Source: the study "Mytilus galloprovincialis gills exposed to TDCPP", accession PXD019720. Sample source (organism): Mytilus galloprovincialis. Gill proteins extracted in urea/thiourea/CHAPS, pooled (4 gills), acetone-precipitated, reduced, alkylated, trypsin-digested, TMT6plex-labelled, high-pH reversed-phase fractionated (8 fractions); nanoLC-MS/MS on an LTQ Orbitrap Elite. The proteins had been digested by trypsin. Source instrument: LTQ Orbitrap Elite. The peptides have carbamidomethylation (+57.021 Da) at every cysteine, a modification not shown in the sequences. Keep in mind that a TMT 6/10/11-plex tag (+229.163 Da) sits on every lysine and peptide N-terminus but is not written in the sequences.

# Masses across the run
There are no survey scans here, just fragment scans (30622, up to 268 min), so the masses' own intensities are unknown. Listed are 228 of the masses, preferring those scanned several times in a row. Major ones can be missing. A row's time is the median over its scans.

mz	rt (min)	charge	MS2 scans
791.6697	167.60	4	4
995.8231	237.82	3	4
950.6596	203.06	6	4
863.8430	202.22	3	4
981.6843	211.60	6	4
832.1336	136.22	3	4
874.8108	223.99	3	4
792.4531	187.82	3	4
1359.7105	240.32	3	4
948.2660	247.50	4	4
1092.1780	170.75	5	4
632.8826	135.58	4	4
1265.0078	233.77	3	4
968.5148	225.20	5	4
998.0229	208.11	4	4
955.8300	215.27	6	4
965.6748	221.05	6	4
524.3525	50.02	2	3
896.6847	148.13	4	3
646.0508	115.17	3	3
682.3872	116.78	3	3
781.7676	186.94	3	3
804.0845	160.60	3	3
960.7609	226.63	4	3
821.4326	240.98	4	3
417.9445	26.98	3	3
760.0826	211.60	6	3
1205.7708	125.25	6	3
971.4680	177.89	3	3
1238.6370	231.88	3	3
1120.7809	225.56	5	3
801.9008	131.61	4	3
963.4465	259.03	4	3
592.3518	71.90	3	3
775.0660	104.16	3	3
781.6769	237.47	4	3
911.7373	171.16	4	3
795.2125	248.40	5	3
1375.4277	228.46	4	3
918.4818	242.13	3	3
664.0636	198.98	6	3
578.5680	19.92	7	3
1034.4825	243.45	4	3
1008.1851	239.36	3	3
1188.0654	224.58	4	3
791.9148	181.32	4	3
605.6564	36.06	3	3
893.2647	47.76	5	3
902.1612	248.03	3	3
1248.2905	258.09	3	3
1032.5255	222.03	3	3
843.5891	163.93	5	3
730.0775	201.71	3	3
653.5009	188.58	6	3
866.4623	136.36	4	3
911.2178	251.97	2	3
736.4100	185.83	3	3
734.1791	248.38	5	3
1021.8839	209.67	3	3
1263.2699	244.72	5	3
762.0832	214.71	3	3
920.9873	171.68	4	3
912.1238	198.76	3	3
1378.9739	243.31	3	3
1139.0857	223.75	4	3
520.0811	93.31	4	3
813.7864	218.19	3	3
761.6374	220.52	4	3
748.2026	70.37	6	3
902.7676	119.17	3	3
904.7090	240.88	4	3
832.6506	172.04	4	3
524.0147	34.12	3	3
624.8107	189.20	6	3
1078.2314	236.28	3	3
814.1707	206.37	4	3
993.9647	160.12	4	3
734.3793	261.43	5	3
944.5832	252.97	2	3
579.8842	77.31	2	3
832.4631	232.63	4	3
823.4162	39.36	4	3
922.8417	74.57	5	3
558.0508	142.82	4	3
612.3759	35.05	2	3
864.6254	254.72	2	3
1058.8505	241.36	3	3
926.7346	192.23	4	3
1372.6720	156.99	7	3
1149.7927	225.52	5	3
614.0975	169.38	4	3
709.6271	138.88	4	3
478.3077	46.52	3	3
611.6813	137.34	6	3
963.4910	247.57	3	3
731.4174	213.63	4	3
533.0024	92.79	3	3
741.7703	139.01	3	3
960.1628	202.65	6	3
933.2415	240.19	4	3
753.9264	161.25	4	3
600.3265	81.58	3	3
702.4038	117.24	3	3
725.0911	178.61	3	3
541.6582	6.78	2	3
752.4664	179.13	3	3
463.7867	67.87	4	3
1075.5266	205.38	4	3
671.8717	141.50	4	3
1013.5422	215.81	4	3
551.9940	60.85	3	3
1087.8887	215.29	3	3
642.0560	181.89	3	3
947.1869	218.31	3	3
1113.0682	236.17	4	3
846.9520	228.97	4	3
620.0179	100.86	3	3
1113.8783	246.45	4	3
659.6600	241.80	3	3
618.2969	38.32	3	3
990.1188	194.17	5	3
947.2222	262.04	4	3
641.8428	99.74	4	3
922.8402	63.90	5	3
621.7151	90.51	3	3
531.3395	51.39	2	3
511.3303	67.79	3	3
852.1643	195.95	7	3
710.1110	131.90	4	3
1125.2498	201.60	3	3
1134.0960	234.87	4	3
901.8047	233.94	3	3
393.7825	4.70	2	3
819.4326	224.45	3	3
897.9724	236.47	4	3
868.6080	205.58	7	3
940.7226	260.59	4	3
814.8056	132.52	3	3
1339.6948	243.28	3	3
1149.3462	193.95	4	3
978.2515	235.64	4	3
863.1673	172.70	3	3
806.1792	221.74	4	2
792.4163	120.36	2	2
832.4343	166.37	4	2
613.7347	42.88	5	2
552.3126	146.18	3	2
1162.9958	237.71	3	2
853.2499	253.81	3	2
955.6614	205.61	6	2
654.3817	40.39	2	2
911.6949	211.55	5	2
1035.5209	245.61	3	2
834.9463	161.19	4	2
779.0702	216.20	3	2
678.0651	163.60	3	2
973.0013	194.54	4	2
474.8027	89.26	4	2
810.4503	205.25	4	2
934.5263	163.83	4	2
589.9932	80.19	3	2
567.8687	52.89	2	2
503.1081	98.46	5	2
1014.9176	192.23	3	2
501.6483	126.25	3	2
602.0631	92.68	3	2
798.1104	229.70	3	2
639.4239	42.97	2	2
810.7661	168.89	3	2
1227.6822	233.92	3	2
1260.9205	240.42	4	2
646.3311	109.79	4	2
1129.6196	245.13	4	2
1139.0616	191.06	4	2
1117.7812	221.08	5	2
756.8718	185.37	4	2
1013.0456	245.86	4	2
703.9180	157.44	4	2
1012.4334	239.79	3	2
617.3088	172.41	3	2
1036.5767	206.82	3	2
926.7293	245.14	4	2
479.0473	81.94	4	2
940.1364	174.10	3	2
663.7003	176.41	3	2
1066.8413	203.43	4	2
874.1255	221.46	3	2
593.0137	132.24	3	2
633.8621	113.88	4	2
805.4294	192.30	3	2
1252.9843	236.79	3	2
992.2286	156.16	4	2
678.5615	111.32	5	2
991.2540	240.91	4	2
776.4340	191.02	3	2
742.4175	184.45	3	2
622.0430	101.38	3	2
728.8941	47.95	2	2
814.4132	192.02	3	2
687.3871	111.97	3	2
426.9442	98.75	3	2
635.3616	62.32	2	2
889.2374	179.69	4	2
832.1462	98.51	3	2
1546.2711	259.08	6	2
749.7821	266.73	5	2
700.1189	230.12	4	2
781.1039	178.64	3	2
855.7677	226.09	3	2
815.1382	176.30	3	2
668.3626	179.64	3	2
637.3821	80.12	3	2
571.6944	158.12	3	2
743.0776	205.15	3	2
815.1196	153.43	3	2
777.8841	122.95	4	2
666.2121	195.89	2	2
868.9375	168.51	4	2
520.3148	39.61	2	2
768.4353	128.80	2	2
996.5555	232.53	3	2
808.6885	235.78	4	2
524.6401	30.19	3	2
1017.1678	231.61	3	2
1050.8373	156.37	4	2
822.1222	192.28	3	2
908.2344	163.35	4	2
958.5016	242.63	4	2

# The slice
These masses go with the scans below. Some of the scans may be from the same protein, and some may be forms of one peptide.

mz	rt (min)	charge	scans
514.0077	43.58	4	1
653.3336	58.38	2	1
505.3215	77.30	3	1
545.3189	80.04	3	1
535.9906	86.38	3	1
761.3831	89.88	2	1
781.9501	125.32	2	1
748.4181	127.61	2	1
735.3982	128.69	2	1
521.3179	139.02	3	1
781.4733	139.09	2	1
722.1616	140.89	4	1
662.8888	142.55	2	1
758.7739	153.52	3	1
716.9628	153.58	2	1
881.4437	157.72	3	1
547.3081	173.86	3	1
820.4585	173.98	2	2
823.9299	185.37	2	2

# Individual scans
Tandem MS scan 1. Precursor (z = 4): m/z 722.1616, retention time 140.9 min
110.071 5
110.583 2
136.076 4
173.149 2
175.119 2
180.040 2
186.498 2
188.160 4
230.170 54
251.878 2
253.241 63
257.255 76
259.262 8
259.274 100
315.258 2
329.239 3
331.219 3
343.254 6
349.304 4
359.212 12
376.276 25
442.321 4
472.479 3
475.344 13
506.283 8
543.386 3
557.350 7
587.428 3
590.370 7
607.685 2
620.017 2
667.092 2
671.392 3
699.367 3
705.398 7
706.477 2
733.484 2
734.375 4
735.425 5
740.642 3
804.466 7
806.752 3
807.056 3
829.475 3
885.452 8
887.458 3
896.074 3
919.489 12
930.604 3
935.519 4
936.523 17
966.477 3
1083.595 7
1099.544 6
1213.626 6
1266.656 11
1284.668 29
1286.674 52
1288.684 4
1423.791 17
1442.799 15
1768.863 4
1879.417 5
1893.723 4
Suggested sequence: KLVMASGYDWKDVDDVK
Posterior probability: 0.90
Peaks accounted for:
376.276	y1
475.344	y2
590.370	y3
705.398	y4
804.466	y5
919.489	y6
587.428	b1
1423.791	b9
136.076	immonium Y
230.170	whole tag

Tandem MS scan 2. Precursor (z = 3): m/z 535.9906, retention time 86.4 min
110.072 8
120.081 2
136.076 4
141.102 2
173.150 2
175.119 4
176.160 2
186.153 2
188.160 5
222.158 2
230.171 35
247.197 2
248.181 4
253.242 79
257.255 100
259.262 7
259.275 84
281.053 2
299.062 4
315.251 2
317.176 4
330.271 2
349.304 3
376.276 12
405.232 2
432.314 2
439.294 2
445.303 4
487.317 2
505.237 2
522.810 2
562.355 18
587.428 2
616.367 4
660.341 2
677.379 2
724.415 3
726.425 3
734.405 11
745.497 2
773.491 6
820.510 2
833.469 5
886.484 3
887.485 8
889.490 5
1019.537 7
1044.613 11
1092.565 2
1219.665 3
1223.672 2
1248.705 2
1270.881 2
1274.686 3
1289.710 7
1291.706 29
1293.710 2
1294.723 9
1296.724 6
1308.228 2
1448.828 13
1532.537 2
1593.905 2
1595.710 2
Suggested sequence: KGEVGDWK
Posterior probability: 0.90
Peaks accounted for:
376.276	y1
562.355	y2
677.379	y3
734.405	y4
833.469	y5
1019.537	y7
587.428	b1
773.491	b3
1044.613	b6
522.810	b6++
745.497	a3
230.171	whole tag

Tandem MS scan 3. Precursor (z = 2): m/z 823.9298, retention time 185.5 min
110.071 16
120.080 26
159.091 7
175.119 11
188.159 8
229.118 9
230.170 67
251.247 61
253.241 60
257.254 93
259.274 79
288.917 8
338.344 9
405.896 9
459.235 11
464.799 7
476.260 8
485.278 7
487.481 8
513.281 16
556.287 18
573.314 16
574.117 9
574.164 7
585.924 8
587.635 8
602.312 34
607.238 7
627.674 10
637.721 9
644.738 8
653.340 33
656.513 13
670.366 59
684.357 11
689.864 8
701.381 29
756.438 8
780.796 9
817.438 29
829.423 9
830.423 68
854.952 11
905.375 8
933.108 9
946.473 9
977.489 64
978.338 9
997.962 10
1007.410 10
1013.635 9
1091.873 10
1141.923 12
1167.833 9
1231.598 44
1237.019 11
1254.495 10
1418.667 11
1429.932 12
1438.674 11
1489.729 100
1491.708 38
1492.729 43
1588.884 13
Suggested sequence: WGEVEFPPPFGR
Posterior probability: 0.99
Peaks accounted for:
175.119	y1
476.260	y4
573.314	y5
670.366	y6
817.438	y7
946.473	y8
1231.598	y11
602.312	b3
701.381	b4
830.423	b5
977.489	b6
459.235	y4-NH3
556.287	y5-NH3
653.340	y6-NH3
120.080	immonium F
159.091	immonium W
230.170	whole tag

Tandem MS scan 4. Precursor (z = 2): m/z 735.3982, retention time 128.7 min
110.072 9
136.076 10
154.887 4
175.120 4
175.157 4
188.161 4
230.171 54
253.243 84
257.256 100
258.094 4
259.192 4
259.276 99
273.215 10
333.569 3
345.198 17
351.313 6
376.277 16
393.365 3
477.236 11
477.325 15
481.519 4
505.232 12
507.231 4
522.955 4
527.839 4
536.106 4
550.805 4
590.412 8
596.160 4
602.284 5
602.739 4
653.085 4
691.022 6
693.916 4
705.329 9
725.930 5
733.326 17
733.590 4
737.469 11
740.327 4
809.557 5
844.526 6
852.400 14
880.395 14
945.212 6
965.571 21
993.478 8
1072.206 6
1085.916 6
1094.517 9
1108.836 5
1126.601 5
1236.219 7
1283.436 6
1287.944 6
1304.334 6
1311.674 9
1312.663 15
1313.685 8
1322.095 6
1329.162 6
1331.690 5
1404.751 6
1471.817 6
Suggested sequence: DCPMFLTK
Posterior probability: 0.99
Peaks accounted for:
376.277	y1
477.325	y2
590.412	y3
965.571	y6
345.198	b1
505.232	b2
602.284	b3
733.326	b4
880.395	b5
993.478	b6
1094.517	b7
477.236	a2
705.329	a4
852.400	a5
230.171	whole tag

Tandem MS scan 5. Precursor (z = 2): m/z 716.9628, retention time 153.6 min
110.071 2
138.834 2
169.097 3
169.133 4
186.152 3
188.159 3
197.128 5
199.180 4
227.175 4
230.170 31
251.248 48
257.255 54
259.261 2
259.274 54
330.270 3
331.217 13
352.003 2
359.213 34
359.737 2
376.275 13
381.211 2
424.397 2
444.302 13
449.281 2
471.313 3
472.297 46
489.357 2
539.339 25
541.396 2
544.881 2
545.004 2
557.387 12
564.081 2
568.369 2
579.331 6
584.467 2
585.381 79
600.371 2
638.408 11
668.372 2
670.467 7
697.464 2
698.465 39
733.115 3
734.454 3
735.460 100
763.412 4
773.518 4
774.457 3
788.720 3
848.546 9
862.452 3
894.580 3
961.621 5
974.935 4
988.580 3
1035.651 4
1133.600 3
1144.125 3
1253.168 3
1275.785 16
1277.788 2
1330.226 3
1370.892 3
Suggested sequence: EILIPVYK
Posterior probability: 0.99
Peaks accounted for:
376.275	y1
539.339	y2
638.408	y3
735.460	y4
848.546	y5
961.621	y6
359.213	b1
472.297	b2
585.381	b3
698.465	b4
894.580	b6
331.217	a1
444.302	a2
557.387	a3
670.467	a4
169.133	internal PV-CO
197.128	internal PV
199.180	internal IL-CO
227.175	internal IL
230.170	whole tag

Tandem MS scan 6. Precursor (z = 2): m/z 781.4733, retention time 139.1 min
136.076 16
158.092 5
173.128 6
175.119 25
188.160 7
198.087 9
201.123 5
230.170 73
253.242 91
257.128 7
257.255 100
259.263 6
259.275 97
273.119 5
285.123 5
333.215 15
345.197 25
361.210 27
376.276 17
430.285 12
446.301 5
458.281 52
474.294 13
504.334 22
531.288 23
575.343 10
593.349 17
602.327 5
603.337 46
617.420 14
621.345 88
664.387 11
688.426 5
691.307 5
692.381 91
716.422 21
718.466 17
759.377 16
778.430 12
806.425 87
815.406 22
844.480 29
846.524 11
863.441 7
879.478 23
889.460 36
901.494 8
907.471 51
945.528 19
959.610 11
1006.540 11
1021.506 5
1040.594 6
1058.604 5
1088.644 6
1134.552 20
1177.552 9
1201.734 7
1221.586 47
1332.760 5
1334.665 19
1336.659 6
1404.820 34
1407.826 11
Suggested sequence: MLELQTIQK
Posterior probability: 0.99
Peaks accounted for:
376.276	y1
504.334	y2
617.420	y3
718.466	y4
846.524	y5
959.610	y6
1088.644	y7
1201.734	y8
361.210	b1
474.294	b2
603.337	b3
716.422	b4
844.480	b5
945.528	b6
1058.604	b7
1040.594	b7-H2O
333.215	a1
446.301	a2
575.343	a3
688.426	a4
230.170	whole tag

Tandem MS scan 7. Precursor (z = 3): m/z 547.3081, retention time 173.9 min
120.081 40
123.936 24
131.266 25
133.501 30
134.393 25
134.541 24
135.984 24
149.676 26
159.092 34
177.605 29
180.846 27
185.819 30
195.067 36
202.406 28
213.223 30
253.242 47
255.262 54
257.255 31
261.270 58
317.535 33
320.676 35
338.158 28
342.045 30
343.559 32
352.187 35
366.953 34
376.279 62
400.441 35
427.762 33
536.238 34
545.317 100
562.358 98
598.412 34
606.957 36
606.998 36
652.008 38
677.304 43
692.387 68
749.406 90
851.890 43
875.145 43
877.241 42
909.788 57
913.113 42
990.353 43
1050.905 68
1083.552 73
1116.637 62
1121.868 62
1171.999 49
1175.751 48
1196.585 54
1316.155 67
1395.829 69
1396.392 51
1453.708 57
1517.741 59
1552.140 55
Suggested sequence: ISDFGLSEWK
Posterior probability: 0.98
Peaks accounted for:
376.279	y1
562.358	y2
545.317	b3
692.387	b4
749.406	b5
120.081	immonium F
159.092	immonium W

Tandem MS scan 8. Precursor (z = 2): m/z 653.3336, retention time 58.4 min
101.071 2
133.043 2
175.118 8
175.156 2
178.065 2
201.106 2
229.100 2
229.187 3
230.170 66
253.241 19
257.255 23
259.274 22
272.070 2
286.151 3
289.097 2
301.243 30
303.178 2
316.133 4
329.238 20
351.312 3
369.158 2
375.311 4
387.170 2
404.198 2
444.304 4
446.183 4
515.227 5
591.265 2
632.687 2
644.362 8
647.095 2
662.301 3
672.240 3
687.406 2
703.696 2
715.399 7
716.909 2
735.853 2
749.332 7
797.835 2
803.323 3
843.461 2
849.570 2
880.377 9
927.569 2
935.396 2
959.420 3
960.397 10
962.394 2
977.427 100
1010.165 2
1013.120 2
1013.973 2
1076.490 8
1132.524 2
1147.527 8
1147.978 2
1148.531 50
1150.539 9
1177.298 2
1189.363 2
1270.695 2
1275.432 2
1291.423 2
Suggested sequence: VPMSAQCQR
Posterior probability: 0.99
Peaks accounted for:
175.118	y1
303.178	y2
591.265	y4
662.301	y5
749.332	y6
880.377	y7
977.427	y8
329.238	b1
644.362	b4
715.399	b5
843.461	b6
286.151	y2-NH3
446.183	y3-NH3
959.420	y8-H2O
960.397	y8-NH3
301.243	a1
687.406	a5
201.106	internal PM-CO
229.100	internal PM
289.097	internal QC
316.133	internal PMS
387.170	internal PMSA
515.227	internal PMSAQ
101.071	immonium Q
133.043	immonium C(cam)
230.170	whole tag

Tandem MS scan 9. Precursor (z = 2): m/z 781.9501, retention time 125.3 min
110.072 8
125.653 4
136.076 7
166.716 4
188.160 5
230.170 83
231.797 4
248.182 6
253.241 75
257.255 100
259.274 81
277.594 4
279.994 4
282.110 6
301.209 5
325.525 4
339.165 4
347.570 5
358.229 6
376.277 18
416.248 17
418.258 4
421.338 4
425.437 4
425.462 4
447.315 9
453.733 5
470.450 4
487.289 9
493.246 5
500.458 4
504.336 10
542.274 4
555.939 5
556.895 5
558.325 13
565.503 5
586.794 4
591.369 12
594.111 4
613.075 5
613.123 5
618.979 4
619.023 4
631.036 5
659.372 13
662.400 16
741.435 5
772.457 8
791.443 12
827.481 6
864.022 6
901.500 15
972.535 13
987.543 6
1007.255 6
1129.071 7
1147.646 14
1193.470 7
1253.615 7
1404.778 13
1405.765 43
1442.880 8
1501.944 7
Suggested sequence: WAATLEASGAK
Posterior probability: 0.99
Peaks accounted for:
376.277	y1
447.315	y2
504.336	y3
591.369	y4
662.400	y5
791.443	y6
1147.646	y10
416.248	b1
487.289	b2
558.325	b3
659.372	b4
772.457	b5
901.500	b6
972.535	b7
230.170	whole tag

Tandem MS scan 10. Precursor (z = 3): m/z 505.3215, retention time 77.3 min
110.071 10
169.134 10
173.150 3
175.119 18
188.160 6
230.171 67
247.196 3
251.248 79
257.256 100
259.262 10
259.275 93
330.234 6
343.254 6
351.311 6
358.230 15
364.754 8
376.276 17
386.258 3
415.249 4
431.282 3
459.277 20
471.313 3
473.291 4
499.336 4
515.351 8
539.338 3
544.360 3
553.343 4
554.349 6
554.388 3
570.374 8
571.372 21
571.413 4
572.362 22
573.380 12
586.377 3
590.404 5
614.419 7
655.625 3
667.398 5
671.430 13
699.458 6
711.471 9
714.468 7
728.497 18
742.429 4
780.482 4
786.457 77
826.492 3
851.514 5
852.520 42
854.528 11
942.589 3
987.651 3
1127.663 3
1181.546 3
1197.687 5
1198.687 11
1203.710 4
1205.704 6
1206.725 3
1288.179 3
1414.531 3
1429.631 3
Suggested sequence: QTLVDPVKR
Posterior probability: 0.85
Lower-ranked matches: anything else (0.15)
Peaks accounted for:
175.119	y1
728.497	y4
364.754	y4++
942.589	y6
358.230	b1
459.277	b2
572.362	b3
671.430	b4
786.457	b5
515.351	y2-NH3
614.419	y3-NH3
711.471	y4-NH3
826.492	y5-NH3
554.349	b3-H2O
330.234	a1
431.282	a2
544.360	a3
554.388	internal PVK
230.171	whole tag

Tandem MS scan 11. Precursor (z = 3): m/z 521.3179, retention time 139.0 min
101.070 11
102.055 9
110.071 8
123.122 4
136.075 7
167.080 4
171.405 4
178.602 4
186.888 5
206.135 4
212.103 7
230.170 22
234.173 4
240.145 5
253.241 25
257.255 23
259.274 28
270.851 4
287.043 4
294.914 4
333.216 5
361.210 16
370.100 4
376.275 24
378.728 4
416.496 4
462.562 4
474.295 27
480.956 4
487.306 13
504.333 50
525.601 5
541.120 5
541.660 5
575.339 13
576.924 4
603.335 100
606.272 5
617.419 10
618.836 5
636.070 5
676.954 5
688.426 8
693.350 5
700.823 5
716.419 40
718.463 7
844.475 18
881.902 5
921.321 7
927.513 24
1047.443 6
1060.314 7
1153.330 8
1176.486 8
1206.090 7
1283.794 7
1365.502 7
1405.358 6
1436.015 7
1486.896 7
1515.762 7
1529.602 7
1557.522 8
The same neutral mass as scan 6, in a different charge state and at about the same time. Shared peaks include that scan's b2, b3, b4, b5, y1, y2, y3 and y4.
Suggested sequence: MLELQTIQK
Posterior probability: 0.99
Peaks accounted for:
376.275	y1
504.333	y2
617.419	y3
718.463	y4
361.210	b1
474.295	b2
603.335	b3
716.419	b4
844.475	b5
487.306	y2-NH3
927.513	b6-H2O
333.216	a1
575.339	a3
688.426	a4
101.070	immonium Q
102.055	immonium E
230.170	whole tag

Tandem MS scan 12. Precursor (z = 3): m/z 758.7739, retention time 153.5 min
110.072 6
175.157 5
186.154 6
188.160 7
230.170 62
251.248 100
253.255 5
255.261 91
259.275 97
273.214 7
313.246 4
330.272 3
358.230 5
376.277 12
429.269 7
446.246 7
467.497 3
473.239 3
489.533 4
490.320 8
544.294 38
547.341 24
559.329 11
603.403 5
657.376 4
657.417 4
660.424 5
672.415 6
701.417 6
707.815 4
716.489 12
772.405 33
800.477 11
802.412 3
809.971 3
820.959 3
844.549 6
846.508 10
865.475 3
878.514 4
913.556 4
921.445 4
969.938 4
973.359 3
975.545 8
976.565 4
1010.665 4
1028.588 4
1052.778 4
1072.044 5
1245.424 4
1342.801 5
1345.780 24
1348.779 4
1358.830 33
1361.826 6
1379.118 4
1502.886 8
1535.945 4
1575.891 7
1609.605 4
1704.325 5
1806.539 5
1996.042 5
Suggested sequence: AGADIN[Deamidated]GIKEWLGNK
Posterior probability: 0.90
Peaks accounted for:
376.277	y1
490.320	y2
547.341	y3
660.424	y4
846.508	y5
975.545	y6
358.230	b2
429.269	b3
544.294	b4
657.376	b5
772.405	b6
800.477	y10-H2O++
273.214	a1
657.417	internal GIKE
230.170	whole tag

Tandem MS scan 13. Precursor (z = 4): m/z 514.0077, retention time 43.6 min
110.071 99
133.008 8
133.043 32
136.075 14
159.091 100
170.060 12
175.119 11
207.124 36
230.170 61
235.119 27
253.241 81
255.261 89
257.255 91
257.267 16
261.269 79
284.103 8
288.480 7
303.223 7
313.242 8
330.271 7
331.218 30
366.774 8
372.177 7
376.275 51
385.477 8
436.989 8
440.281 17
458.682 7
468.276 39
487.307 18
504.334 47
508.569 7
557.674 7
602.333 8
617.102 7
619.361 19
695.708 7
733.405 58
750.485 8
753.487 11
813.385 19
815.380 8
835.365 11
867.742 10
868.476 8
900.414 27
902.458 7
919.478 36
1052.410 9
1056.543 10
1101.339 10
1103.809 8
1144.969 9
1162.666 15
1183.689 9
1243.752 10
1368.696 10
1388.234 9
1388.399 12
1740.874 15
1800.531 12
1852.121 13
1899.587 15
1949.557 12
Suggested sequence: THCNASPHWNDQK
Posterior probability: 0.99
Peaks accounted for:
376.275	y1
504.334	y2
619.361	y3
733.405	y4
919.478	y5
1056.543	y6
331.218	b1
468.276	b2
813.385	b5
900.414	b6
487.307	y2-NH3
602.333	y3-NH3
902.458	y5-NH3
303.223	a1
440.281	a2
207.124	internal PH-CO
235.119	internal PH
110.071	immonium H
133.043	immonium C(cam)
159.091	immonium W
230.170	whole tag

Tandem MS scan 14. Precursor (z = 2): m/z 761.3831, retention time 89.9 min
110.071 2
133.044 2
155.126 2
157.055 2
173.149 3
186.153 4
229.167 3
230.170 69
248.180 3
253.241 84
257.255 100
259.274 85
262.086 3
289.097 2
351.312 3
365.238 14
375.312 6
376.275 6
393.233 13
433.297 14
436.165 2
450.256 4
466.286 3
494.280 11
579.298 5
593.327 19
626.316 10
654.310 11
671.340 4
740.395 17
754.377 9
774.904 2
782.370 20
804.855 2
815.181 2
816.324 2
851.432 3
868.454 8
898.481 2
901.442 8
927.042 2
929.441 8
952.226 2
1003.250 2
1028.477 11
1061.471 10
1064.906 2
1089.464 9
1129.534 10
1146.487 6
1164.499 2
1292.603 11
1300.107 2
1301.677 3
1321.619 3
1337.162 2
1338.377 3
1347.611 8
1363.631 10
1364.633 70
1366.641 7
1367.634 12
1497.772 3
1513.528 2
Suggested sequence: YTCQFCGK
Posterior probability: 0.99
Peaks accounted for:
376.275	y1
433.297	y2
593.327	y3
740.395	y4
868.454	y5
1028.477	y6
1129.534	y7
393.233	b1
494.280	b2
654.310	b3
782.370	b4
929.441	b5
1089.464	b6
1146.487	b7
851.432	y5-NH3
365.238	a1
466.286	a2
626.316	a3
754.377	a4
901.442	a5
1061.471	a6
436.165	internal CQF
133.044	immonium C(cam)
230.170	whole tag

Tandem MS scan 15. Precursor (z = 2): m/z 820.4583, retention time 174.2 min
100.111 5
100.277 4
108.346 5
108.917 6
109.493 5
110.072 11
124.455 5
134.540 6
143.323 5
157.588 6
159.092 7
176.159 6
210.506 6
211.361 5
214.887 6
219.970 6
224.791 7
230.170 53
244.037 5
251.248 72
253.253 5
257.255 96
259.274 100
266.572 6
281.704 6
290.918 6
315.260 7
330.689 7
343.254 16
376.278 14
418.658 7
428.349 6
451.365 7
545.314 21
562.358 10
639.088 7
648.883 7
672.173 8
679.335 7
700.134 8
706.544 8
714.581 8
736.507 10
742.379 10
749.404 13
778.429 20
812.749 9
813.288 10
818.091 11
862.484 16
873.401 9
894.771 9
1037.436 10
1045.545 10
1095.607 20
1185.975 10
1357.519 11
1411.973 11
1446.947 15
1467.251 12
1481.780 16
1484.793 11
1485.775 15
The same neutral mass as scan 7, in a different charge state and at about the same time. Recurring here: scan 7's b3, b5, y1 and y2.
Suggested sequence: ISDFGLSEWK
Posterior probability: 0.99
Peaks accounted for:
376.278	y1
562.358	y2
778.429	y4
1095.607	y7
343.254	b1
545.314	b3
749.404	b5
862.484	b6
315.260	a1
159.092	immonium W
230.170	whole tag

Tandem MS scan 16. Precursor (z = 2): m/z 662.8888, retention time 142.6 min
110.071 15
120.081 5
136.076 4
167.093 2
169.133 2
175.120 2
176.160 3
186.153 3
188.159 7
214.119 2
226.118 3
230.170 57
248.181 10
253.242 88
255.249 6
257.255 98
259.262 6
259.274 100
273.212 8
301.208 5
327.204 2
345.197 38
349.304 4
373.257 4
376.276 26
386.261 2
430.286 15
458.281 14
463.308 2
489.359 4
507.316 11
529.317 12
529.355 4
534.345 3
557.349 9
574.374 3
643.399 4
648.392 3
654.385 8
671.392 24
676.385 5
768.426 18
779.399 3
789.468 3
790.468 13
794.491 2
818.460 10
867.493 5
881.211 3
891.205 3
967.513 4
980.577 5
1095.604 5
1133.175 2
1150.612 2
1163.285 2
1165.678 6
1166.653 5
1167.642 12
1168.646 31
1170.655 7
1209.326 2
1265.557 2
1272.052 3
Suggested sequence: DIVNFMK
Posterior probability: 0.99
Peaks accounted for:
376.276	y1
507.316	y2
654.385	y3
768.426	y4
867.493	y5
980.577	y6
345.197	b1
458.281	b2
557.349	b3
671.392	b4
818.460	b5
430.286	a2
529.355	a3
643.399	a4
790.468	a5
327.204	internal IVN
120.081	immonium F
230.170	whole tag

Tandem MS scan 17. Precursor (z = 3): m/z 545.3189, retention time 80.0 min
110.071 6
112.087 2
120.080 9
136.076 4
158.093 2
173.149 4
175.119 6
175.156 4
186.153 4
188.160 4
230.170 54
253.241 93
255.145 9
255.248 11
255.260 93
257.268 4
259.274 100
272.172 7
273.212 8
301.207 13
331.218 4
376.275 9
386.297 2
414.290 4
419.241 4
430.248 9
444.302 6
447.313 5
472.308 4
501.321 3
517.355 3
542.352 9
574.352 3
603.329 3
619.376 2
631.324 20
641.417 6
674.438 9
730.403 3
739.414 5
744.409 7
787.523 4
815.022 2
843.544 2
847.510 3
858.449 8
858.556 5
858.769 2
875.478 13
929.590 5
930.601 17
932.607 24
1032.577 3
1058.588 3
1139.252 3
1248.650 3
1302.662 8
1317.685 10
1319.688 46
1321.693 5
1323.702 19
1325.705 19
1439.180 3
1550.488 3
Suggested sequence: AENSLNKFPR
Posterior probability: 0.90
Peaks accounted for:
175.119	y1
272.172	y2
419.241	y3
301.207	b1
430.248	b2
631.324	b4
744.409	b5
858.449	b6
158.093	y1-NH3
255.145	y2-NH3
273.212	a1
603.329	a4
112.087	immonium R-NH3
120.080	immonium F
230.170	whole tag

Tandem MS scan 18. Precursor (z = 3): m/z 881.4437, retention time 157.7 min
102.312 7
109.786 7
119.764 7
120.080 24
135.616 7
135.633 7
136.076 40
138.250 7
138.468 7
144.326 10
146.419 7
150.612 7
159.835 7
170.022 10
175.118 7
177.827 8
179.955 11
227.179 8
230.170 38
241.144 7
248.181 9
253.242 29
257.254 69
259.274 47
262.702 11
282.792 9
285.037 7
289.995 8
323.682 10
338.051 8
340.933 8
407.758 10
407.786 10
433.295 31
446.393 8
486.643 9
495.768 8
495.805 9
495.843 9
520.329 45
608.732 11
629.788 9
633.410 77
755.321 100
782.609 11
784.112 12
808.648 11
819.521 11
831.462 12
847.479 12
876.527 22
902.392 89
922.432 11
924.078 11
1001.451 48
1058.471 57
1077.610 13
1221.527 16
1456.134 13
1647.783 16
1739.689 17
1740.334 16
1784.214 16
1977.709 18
Suggested sequence: SYCDFVGYTATANSGSVLSGK
Posterior probability: 0.99
Peaks accounted for:
433.295	y2
520.329	y3
633.410	y4
819.521	y6
876.527	y7
1077.610	y9
755.321	b4
902.392	b5
1001.451	b6
1058.471	b7
1221.527	b8
120.080	immonium F
136.076	immonium Y
230.170	whole tag

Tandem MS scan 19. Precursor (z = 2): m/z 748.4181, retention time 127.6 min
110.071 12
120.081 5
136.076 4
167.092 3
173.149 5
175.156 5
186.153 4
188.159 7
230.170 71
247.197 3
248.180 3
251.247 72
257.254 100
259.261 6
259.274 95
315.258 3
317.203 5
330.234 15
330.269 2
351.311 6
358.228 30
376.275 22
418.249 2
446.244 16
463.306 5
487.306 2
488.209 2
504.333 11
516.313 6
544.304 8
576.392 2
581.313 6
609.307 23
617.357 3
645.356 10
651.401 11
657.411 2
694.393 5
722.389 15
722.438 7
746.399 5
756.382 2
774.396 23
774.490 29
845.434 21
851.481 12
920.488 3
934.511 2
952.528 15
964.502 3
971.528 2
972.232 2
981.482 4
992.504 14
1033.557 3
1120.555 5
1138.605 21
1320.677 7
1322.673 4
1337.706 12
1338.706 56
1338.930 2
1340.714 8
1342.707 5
Suggested sequence: QWTEAFQK
Posterior probability: 0.99
Peaks accounted for:
376.275	y1
504.333	y2
651.401	y3
722.438	y4
851.481	y5
952.528	y6
1138.605	y7
358.228	b1
544.304	b2
645.356	b3
774.396	b4
845.434	b5
992.504	b6
1120.555	b7
487.306	y2-NH3
934.511	y6-H2O
756.382	b4-H2O
330.234	a1
516.313	a2
617.357	a3
746.399	a4
964.502	a6
120.081	immonium F
230.170	whole tag

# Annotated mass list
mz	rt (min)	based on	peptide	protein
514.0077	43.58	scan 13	THCNASPHWNDQK	Golgi apparatus protein 1 (A0A8B6HJY5)
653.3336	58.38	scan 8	VPMSAQCQR	Golgi apparatus protein 1 (A0A8B6HJY5)
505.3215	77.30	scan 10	QTLVDPVKR	Receptor-interacting serine/threonine-protein kinase 1 (A0A8B6D6Q9)
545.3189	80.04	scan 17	AENSLNKFPR	Uncharacterized protein (A0A8B6HFP0)
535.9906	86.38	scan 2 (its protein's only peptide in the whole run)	KGEVGDWK	Sulfotransferase domain-containing protein (A0A8B6HGU1) (rests on one peptide)
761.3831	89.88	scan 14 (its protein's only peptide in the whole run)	YTCQFCGK	Large subunit ribosomal protein L37Ae (A0A8B6EP29) (rests on one peptide)
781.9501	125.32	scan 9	WAATLEASGAK	alpha-L-fucosidase (A0A8B6C5K4)
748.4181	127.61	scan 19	QWTEAFQK	Receptor-interacting serine/threonine-protein kinase 1 (A0A8B6D6Q9)
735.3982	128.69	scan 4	DCPMFLTK	Receptor-interacting serine/threonine-protein kinase 1 (A0A8B6D6Q9)
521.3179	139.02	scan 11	MLELQTIQK	Arachidonate 5-lipoxygenase (A0A8B6CA31)
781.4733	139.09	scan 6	MLELQTIQK	Arachidonate 5-lipoxygenase (A0A8B6CA31)
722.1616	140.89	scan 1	KLVMASGYDWKDVDDVK	Arachidonate 5-lipoxygenase (A0A8B6CA31)
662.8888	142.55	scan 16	DIVNFMK	alpha-L-fucosidase (A0A8B6C5K4)
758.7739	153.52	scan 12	AGADIN[Deamidated]GIKEWLGNK	ATP-citrate synthase (A0A8B6DV70)
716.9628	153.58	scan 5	EILIPVYK	ATP-citrate synthase (A0A8B6DV70)
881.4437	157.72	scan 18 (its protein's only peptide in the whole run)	SYCDFVGYTATANSGSVLSGK	MgC1q3 (rests on one peptide)
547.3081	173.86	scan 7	ISDFGLSEWK	Receptor-interacting serine/threonine-protein kinase 1 (A0A8B6D6Q9)
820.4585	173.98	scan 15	ISDFGLSEWK	Receptor-interacting serine/threonine-protein kinase 1 (A0A8B6D6Q9)
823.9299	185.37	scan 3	WGEVEFPPPFGR	ATP-citrate synthase (A0A8B6DV70)

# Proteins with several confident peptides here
- Scans 1, 6 and 11: 2 peptides of Arachidonate 5-lipoxygenase (MGAL_10B062342, A0A8B6CA31). These scans cover residues 131-139 and 184-200 of its 355 residues.
- Scans 3, 5 and 12: 3 peptides of ATP-citrate synthase (MGAL_10B008351, A0A8B6DV70). These scans cover residues 70-84, 229-240 and 533-540 of its 1095 residues.
- Scans 4, 7, 10, 15 and 19: 4 peptides of Receptor-interacting serine/threonine-protein kinase 1 (MGAL_10B040088, A0A8B6D6Q9). These scans cover residues 157-166, 252-259, 420-428 and 467-474 of its 1051 residues.
- Scans 8 and 13: 2 peptides of Golgi apparatus protein 1 (MGAL_10B091160, A0A8B6HJY5). These scans cover residues 476-484 and 575-587 of its 1202 residues.
- Scans 9 and 16: 2 peptides of alpha-L-fucosidase (MGAL_10B077546, A0A8B6C5K4). These scans cover residues 71-77 and 103-113 of its 456 residues.